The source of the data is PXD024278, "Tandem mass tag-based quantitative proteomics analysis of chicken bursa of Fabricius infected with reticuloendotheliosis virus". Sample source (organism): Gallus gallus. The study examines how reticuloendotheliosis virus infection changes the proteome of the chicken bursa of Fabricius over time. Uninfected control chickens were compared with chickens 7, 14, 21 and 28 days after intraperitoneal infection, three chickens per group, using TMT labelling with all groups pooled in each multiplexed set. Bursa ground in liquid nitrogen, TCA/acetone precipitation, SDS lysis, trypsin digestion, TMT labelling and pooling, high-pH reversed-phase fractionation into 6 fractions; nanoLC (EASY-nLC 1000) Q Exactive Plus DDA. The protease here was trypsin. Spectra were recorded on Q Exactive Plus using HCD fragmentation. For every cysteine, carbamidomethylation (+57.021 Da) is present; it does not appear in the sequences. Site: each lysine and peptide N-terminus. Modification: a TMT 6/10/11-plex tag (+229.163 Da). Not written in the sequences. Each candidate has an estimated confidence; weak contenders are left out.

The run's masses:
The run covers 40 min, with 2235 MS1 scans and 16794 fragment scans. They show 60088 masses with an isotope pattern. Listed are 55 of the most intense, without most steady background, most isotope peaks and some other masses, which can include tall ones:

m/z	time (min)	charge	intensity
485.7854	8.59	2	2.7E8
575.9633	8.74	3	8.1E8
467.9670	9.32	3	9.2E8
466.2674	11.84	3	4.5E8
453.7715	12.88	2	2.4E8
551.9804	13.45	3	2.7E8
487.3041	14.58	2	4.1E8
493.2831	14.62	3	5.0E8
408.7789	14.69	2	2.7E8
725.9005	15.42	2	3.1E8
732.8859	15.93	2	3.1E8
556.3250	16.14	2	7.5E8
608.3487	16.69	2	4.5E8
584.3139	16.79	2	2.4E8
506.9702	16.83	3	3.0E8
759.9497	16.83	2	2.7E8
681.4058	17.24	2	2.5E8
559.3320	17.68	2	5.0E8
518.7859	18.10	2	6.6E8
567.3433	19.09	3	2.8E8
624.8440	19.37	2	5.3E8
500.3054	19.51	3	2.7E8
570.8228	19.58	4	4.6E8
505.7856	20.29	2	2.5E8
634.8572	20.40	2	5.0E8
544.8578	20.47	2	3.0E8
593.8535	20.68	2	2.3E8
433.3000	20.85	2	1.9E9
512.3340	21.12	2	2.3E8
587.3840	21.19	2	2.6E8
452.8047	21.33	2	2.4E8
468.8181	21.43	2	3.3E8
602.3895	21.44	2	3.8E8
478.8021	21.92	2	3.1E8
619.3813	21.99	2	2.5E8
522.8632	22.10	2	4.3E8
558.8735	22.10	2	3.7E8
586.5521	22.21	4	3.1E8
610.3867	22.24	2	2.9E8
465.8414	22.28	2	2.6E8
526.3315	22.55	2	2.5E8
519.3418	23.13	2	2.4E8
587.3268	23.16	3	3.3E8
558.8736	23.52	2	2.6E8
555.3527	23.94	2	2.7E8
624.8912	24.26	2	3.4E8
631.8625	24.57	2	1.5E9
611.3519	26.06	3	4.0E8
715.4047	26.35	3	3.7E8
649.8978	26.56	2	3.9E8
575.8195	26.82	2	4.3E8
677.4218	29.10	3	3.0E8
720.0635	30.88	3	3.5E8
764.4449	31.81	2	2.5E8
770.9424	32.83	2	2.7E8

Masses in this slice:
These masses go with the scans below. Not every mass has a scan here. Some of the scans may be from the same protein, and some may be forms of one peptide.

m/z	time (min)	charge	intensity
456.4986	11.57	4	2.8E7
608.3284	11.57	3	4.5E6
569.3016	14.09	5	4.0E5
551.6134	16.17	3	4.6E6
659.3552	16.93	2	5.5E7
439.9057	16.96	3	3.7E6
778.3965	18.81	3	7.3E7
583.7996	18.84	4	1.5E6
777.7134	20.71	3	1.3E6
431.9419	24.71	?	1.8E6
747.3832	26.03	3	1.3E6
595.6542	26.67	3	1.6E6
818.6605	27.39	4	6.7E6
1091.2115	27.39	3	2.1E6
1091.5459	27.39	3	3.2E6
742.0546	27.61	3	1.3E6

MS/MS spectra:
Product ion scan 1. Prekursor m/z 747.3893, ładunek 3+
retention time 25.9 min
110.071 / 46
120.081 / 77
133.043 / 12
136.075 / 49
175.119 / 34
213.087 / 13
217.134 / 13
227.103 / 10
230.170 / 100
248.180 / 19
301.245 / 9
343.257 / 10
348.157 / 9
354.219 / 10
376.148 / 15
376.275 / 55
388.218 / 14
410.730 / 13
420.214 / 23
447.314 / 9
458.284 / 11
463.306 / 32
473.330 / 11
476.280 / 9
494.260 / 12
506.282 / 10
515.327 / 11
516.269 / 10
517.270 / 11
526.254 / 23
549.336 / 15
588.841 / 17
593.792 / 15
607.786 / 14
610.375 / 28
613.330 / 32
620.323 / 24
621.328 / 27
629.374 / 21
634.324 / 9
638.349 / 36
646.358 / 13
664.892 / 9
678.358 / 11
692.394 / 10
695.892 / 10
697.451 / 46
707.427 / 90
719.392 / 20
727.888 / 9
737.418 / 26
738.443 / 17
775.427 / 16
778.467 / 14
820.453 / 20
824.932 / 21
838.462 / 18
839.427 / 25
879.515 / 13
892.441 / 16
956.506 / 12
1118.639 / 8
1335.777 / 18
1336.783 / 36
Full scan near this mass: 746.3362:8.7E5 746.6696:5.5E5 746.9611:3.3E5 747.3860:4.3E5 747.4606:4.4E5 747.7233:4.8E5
Candidate: VM[Oxidation]HPEPDYFTAPFSK (prob. 0.99)
Peaks accounted for: immonium H 110.071; immonium F 120.081; immonium Y 136.075; whole tag 230.170; a1 301.245; y4^2 354.219; internal-PDY 376.148; y1 376.275; b5^2 420.214; y2 463.306; b2 476.280; b7^2 526.254; b3-CH4SO 549.336; b8^2 607.786; y3 610.375; b3 613.330; y4 707.427; b5-CH4SO 775.427; y5 778.467; b5 839.427; y6 879.515

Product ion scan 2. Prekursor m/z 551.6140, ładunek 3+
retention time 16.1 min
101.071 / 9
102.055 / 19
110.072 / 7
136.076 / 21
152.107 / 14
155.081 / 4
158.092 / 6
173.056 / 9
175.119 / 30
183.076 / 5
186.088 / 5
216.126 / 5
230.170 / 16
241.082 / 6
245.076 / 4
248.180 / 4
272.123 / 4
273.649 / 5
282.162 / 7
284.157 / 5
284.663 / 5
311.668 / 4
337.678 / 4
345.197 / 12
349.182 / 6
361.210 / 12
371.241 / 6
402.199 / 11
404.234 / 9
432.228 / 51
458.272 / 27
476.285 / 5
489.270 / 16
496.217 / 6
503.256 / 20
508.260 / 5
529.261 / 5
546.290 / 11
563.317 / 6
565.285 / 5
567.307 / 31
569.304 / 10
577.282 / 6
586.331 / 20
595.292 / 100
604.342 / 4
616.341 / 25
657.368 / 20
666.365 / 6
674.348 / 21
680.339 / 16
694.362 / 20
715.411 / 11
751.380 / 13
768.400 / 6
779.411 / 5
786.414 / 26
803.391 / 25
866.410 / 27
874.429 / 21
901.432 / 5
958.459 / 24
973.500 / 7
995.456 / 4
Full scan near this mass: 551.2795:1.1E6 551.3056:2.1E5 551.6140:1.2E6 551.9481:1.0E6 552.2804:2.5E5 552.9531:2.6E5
Candidate: MQGQEAVLAM[Oxidation]SSR (prob. 0.99)
Peaks accounted for: immonium Q 101.071; immonium E 102.055; y1-NH3 158.092; y1 175.119; whole tag 230.170; y3 349.182; b1 361.210; b2 489.270; y4 496.217; y5-CH4SO 503.256; b3-NH3 529.261; b3 546.290; y6-CH4SO 616.341; b4 674.348; y6 680.339; y7-CH4SO 715.411; y7 779.411; b5 803.391; b6 874.429; b7 973.500

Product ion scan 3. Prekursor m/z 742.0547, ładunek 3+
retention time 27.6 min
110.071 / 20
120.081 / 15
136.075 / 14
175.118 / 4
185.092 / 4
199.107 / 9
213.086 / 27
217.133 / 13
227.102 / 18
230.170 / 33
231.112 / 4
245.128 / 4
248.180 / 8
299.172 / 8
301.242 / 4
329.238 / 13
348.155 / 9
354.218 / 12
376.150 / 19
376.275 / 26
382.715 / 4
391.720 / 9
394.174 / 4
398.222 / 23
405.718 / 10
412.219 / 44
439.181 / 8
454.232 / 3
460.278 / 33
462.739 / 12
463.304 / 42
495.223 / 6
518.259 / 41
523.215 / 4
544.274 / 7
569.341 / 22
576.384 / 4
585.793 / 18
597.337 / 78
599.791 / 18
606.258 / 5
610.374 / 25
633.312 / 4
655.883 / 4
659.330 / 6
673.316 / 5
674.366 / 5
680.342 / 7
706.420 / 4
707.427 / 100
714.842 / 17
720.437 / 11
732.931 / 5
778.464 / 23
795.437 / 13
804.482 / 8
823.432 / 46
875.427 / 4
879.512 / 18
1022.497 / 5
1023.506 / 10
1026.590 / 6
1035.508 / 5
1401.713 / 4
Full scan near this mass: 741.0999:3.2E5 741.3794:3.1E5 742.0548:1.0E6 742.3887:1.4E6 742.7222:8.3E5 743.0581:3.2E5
Relative to scan 1, this peptide measures about 16.00 Da lighter. Recurring here: that scan's y1, y2, y3, y4, y4^2, y5 and y6. Shifted by that mass, divided by the ion's charge: scan 1's b2 to 460.278, b3 to 597.337, b5 to 823.432, b5^2 to 412.219, b7^2 to 518.259.
Candidate: VMHPEPDYFTAPFSK (prob. 0.99)
Peaks accounted for: immonium H 110.071; immonium F 120.081; immonium Y 136.075; internal-PD-CO 185.092; internal-PE-CO 199.107; internal-PD 213.086; internal-PF-CO 217.133; internal-PE 227.102; whole tag 230.170; internal-PF 245.128; b3^2 299.172; a1 301.242; b1 329.238; y4^2 354.218; internal-PDY 376.150; y1 376.275; b5^2 412.219; internal-PEPD 439.181; b2 460.278; y2 463.304; b7^2 518.259; internal-PDYF 523.215; a3 569.341; b3 597.337; b8^2 599.791; y3 610.374; y4 707.427; b10-H2O^2 714.842; y5 778.464; a5 795.437; b5 823.432; y6 879.512; b7 1035.508; y10 1401.713

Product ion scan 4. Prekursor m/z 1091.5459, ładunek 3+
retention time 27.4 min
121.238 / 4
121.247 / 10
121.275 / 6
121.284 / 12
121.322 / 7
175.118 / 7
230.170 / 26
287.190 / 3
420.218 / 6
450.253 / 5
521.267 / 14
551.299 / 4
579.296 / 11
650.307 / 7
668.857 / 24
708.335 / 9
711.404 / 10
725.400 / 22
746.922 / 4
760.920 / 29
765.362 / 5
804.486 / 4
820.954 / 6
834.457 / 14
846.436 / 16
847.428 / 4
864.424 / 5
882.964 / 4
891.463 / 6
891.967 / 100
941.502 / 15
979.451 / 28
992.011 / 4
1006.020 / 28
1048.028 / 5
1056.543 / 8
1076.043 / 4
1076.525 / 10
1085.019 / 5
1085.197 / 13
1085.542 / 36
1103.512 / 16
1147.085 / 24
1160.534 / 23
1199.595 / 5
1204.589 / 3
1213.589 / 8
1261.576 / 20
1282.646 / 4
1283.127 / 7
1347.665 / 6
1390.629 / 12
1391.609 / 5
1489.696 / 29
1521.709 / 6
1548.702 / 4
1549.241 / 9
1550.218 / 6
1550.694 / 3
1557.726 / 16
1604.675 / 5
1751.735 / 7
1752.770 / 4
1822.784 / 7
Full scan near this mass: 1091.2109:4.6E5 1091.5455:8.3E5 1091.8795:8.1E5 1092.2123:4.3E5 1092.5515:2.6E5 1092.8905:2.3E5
Candidate: GYEEGVDKLAFDVETGPCPVETSGTR picked at isotope +1 (prob. 0.99)
Peaks accounted for: y1 175.118; whole tag 230.170; b1 287.190; y4 420.218; b2 450.253; y5 521.267; a3 551.299; b3 579.296; y6 650.307; b8^2 668.857; b4 708.335; b9^2 725.400; b10^2 760.920; b5 765.362; b11^2 834.457; y8 846.436; b6 864.424; b12-H2O^2 882.964; b12^2 891.967; b13^2 941.502; b7 979.451; b14^2 1006.020; b15-NH3^2 1048.028; b15^2 1056.543; b16-H2O^2 1076.043; p-H2O^3 1085.197; p-NH3^3 1085.542; y10 1103.512; y19^2 1147.085; y11 1160.534; y20^2 1204.589; b18^2 1213.589; y12 1261.576; y22^2 1282.646; y13 1390.629; y14 1489.696; b25^2 1549.241

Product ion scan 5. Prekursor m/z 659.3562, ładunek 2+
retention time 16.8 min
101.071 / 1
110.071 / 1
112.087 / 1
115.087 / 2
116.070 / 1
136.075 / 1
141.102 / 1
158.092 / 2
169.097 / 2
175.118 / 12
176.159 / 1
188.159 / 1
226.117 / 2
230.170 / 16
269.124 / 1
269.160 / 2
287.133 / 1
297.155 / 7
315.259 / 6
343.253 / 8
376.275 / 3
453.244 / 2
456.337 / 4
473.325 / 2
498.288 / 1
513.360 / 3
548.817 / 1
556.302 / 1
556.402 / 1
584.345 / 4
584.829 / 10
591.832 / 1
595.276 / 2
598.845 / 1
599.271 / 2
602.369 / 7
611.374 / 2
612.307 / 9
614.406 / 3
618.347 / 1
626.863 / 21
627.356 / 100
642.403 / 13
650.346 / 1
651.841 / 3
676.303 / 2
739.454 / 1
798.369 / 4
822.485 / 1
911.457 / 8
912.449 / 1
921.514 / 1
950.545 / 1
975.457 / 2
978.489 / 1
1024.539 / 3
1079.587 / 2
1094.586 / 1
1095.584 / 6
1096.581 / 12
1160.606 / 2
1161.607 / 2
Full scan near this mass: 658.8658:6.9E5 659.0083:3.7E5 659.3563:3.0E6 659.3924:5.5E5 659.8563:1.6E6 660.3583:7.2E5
Candidate: ILGEPM[Oxidation]QER (prob. 0.99)
Peaks accounted for: immonium Q 101.071; immonium R-NH3 112.087; y1-NH3 158.092; y1 175.118; whole tag 230.170; y2-NH3 287.133; a1 315.259; b1 343.253; b2 456.337; b3 513.360; y5-CH4SO 612.307; a4 614.406; p-CH4SO^2 627.356; b4 642.403; p-H2O^2 650.346; y5 676.303; b5 739.454; y7-CH4SO 798.369; b6-CH4SO 822.485; y8-CH4SO 911.457; b7-CH4SO 950.545; y8 975.457; b8-CH4SO 1079.587

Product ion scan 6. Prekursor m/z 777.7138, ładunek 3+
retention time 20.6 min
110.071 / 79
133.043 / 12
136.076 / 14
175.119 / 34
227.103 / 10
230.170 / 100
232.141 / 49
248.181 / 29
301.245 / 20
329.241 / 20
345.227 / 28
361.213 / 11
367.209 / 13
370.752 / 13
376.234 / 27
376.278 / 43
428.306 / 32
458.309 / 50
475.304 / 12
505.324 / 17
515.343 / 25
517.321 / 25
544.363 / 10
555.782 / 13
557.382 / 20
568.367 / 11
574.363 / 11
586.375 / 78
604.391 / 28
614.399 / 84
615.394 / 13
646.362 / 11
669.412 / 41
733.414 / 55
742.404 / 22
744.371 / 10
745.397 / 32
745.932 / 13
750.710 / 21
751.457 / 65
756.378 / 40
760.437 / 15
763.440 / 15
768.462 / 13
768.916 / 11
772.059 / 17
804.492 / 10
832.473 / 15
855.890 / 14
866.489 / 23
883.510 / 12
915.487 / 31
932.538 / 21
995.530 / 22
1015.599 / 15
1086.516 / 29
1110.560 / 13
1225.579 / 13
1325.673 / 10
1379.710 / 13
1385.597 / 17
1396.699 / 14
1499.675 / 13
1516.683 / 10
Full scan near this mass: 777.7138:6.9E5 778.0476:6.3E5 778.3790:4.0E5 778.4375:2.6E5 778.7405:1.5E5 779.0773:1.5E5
Candidate: VVSAM[Oxidation]VNCN[Deamidated]DEDHGVLLGR (prob. 0.99)
Peaks accounted for: immonium H 110.071; immonium C(cam) 133.043; y1 175.119; whole tag 230.170; y2 232.141; a1 301.245; b1 329.241; y3 345.227; y7^2 376.234; b2 428.306; y4 458.309; b3 515.343; y10^2 555.782; y5 557.382; b4-H2O 568.367; b4 586.375; y6 614.399; b5-CH4SO 669.412; b5 733.414; y7 751.457; p-CH4SO^3 756.378; a6 804.492; b6 832.473; y8 866.489; y9 995.530; y10 1110.560; y11 1225.579; y12 1385.597; y13 1499.675; b12-CH4SO 1516.683

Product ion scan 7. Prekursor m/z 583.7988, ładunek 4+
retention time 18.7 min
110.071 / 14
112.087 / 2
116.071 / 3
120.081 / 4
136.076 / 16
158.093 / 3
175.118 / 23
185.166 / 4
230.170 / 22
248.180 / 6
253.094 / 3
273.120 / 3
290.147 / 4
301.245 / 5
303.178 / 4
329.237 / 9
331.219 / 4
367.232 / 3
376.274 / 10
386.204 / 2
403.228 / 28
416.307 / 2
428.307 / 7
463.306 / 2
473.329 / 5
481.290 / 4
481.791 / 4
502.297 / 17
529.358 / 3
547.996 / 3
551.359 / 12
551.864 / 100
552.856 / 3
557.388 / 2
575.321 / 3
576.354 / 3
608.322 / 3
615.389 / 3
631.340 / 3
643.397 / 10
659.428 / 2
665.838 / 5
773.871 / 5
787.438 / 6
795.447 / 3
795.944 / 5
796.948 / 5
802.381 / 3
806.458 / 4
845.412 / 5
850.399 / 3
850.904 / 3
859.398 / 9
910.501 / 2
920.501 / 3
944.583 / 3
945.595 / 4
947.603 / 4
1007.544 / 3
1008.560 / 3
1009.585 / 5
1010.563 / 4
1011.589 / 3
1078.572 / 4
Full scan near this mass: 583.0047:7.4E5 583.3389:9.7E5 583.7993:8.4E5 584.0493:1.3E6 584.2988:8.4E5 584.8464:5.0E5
Candidate: VVTNYNSAHDTN[Deamidated]GNLVIDR (prob. 0.80); VVTNYNSAHDTNGN[Deamidated]LVIDR (prob. 0.10)
The peaks do not settle the modification site.
Peaks accounted for (top candidate): immonium H 110.071; immonium R-NH3 112.087; immonium Y 136.076; y1-NH3 158.093; y1 175.118; whole tag 230.170; internal-HD 253.094; y2-NH3 273.120; y2 290.147; a1 301.245; b1 329.237; y3-NH3 386.204; y3 403.228; b2 428.307; y4 502.297; b3 529.358; b9^2 608.322; y5 615.389; b4 643.397; b10^2 665.838; b12^2 773.871; b13^2 802.381; b5 806.458; y15^2 845.412; b14-H2O^2 850.399; b14-NH3^2 850.904; b14^2 859.398; b6 920.501; b7 1007.544; b8 1078.572

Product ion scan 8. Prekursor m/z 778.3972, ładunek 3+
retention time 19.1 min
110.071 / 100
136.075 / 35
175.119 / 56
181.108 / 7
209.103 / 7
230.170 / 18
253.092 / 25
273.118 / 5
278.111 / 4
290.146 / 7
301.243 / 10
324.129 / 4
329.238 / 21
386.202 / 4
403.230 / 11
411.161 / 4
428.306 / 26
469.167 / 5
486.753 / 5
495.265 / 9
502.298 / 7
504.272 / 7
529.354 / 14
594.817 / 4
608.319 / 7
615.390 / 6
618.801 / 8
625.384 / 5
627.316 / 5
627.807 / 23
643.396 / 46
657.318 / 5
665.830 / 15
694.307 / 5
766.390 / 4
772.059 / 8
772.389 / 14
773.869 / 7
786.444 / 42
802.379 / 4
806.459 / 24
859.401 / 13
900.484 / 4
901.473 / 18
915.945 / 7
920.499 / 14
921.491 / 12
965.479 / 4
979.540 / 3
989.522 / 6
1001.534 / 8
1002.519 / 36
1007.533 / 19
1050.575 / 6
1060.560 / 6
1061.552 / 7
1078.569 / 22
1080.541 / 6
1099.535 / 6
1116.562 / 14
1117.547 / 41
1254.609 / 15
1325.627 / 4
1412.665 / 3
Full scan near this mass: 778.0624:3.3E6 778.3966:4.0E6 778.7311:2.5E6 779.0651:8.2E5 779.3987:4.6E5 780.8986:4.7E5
Candidate: VVTNYNSAHDTN[Deamidated]GNLVIDR picked at isotope +1 (prob. 0.90)
Peaks accounted for: immonium H 110.071; immonium Y 136.075; y1 175.119; internal-AH-CO 181.108; internal-AH 209.103; whole tag 230.170; internal-HD 253.092; y2-NH3 273.118; internal-NY 278.111; y2 290.146; a1 301.243; internal-AHD 324.129; b1 329.238; y3-NH3 386.202; y3 403.230; internal-SAHD 411.161; b2 428.306; internal-HDTN[Deamidated] 469.167; y4 502.298; b3 529.354; b9^2 608.319; y11-H2O^2 618.801; b4-H2O 625.384; y11^2 627.807; b4 643.396; b10-NH3^2 657.318; b10^2 665.830; p-H2O^3 772.059; p-NH3^3 772.389; b12^2 773.869; y7 786.444; b13^2 802.379; b5 806.459; b14^2 859.401; y8 901.473; b15^2 915.945; b6 920.499; b16^2 965.479; a7 979.540; b7-H2O 989.522; y9 1002.519; b7 1007.533; a8 1050.575; b8-H2O 1060.560; b8-NH3 1061.552; b8 1078.569; y10-H2O 1099.535; y10 1117.547; y11 1254.609; y13 1412.665

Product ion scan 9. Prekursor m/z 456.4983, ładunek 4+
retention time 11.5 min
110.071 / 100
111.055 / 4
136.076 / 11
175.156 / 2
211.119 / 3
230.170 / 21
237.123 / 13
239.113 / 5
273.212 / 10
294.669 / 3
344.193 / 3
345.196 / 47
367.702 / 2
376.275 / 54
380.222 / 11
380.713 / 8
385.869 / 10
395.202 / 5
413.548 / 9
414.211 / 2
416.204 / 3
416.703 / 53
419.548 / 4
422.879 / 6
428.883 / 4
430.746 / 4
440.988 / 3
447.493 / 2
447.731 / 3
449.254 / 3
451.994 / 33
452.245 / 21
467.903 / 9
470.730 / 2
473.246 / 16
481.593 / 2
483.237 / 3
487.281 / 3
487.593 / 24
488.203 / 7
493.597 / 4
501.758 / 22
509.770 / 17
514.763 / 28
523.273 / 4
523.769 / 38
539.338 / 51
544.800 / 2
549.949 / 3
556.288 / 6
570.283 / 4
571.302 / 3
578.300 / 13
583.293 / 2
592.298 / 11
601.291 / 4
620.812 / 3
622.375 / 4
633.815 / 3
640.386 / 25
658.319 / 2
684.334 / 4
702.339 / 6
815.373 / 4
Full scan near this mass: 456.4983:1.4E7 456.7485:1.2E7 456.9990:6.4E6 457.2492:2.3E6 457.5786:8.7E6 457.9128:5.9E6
Candidate: DSREDITHTYK (prob. 0.99)
Peaks accounted for: immonium H 110.071; immonium Y 136.076; internal-TH-CO 211.119; whole tag 230.170; internal-TH 239.113; b3^2 294.669; b1 345.196; y1 376.275; y4-H2O^2 380.222; y4-NH3^2 380.713; b8^3 395.202; b5^2 416.703; b9^3 428.883; y5-H2O^2 430.746; p-H2O^4 451.994; p-NH3^4 452.245; b6^2 473.246; b10^3 483.237; y6-H2O^2 487.281; y10^3 493.597; b7-H2O^2 514.763; b7^2 523.769; y2 539.338; y7-H2O^2 544.800; b3-NH3 571.302; b8-H2O^2 583.293; b8^2 592.298; y3-H2O 622.375; b9-H2O^2 633.815; y3 640.386; b5-NH3 815.373

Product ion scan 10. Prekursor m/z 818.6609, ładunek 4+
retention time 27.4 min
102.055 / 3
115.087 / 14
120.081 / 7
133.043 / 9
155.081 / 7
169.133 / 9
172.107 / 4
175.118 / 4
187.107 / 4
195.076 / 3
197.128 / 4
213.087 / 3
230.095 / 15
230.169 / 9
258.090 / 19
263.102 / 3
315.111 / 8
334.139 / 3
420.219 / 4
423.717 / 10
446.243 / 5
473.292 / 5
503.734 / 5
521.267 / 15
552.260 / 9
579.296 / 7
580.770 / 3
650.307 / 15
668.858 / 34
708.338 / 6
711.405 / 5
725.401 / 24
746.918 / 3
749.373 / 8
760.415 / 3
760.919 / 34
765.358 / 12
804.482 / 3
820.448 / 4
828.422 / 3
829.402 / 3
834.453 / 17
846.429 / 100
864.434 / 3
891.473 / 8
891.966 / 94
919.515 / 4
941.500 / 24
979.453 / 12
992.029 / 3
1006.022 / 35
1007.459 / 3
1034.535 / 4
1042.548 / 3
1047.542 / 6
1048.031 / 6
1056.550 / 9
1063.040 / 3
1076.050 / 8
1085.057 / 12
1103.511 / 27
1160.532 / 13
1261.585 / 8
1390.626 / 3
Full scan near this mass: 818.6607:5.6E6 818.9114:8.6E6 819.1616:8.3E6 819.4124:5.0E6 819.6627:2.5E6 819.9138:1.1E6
Candidate: GYEEGVDKLAFDVETGPCPVETSGTR (prob. 0.99)
Peaks accounted for: immonium E 102.055; immonium F 120.081; immonium C(cam) 133.043; internal-GP 155.081; internal-PV-CO 169.133; y1 175.118; internal-PV 197.128; internal-PC-CO 230.095; whole tag 230.169; internal-PC 258.090; internal-FD 263.102; internal-GPC 315.111; internal-AFD 334.139; y4 420.219; y8^2 423.717; internal-DK 473.292; y9^2 503.734; y5 521.267; y10^2 552.260; b3 579.296; y11^2 580.770; y6 650.307; b8^2 668.858; b4 708.338; b9^2 725.401; y7 749.373; b10^2 760.919; b5 765.358; y8-H2O 828.422; y8-NH3 829.402; b11^2 834.453; y8 846.429; b6 864.434; b12^2 891.966; b13^2 941.500; b7 979.453; b14^2 1006.022; b15-H2O^2 1047.542; b15-NH3^2 1048.031; b15^2 1056.550; b16-H2O^2 1076.050; b16^2 1085.057; y10 1103.511; y11 1160.532; y12 1261.585; y13 1390.626

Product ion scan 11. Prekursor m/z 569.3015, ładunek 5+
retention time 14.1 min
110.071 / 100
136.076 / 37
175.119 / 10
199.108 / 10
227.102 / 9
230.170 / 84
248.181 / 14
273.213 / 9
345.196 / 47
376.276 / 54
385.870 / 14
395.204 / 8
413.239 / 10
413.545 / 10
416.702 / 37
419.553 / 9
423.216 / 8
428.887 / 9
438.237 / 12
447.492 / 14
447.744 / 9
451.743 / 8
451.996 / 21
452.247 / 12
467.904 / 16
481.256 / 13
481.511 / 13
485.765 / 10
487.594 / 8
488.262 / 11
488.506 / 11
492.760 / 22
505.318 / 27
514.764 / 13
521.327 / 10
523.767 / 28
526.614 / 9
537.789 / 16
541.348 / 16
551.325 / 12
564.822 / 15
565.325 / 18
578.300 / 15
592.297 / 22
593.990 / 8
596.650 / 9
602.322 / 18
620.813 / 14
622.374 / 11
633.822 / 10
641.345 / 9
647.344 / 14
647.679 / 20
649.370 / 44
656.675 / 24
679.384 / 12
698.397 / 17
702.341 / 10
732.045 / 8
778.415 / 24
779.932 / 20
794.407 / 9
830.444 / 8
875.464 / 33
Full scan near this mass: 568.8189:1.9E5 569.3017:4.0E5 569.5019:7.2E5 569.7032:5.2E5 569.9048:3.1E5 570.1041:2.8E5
Relative to scan 9, this peptide measures about 1019.51 Da heavier. Recurring here: scan 9's b1, b5^2, b7^2, b8^2, b8^3, b9^3 and y1.
Candidate: DSREDITHTYKYPEGSEK (prob. 0.99)
Peaks accounted for: immonium H 110.071; immonium Y 136.076; internal-PE-CO 199.108; internal-PE 227.102; whole tag 230.170; b1 345.196; y1 376.276; b8^3 395.204; b5^2 416.702; b9^3 428.887; y6^2 438.237; y2 505.318; b7-H2O^2 514.764; internal-YK 521.327; b7^2 523.767; b8^2 592.297; b11^3 602.322; internal-TYK 622.374; b9-H2O^2 633.822; y4 649.370; b12^3 656.675; y8^2 698.397; b14^3 732.045; y5 778.415; y9^2 779.932; y10^2 830.444; y6 875.464

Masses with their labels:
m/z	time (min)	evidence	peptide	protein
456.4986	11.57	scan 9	DSREDITHTYK	TGM2
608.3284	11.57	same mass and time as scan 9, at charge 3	DSREDITHTYK	TGM2
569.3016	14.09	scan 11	DSREDITHTYKYPEGSEK	TGM2
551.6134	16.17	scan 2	MQGQEAVLAM[Oxidation]SSR	SF3B3
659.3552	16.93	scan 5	ILGEPM[Oxidation]QER	TGM2
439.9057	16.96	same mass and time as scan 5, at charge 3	ILGEPM[Oxidation]QER	TGM2
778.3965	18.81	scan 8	VVTNYNSAHDTN[Deamidated]GNLVIDR picked at isotope +1	TGM2
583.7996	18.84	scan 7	VVTNYNSAHDTN[Deamidated]GNLVIDR (site uncertain)	TGM2
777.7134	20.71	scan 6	VVSAM[Oxidation]VNCN[Deamidated]DEDHGVLLGR	TGM2
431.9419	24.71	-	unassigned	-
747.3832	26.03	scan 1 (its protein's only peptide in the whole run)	VM[Oxidation]HPEPDYFTAPFSK	ANO5 (rests on one peptide)
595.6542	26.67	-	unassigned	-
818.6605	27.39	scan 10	GYEEGVDKLAFDVETGPCPVETSGTR	TGM2
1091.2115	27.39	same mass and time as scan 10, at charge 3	GYEEGVDKLAFDVETGPCPVETSGTR	TGM2
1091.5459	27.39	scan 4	GYEEGVDKLAFDVETGPCPVETSGTR picked at isotope +1	TGM2
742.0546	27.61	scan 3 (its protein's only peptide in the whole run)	VMHPEPDYFTAPFSK	ANO5 (rests on one peptide)

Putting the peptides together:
- Scans 4, 5, 6, 7, 8, 9, 10 and 11: 6 peptides of Protein-glutamine gamma-glutamyltransferase 2 (TGM2, Q01841). These scans cover residues 49-74, 223-241, 298-316, 434-451 and 593-601 of its 689 residues.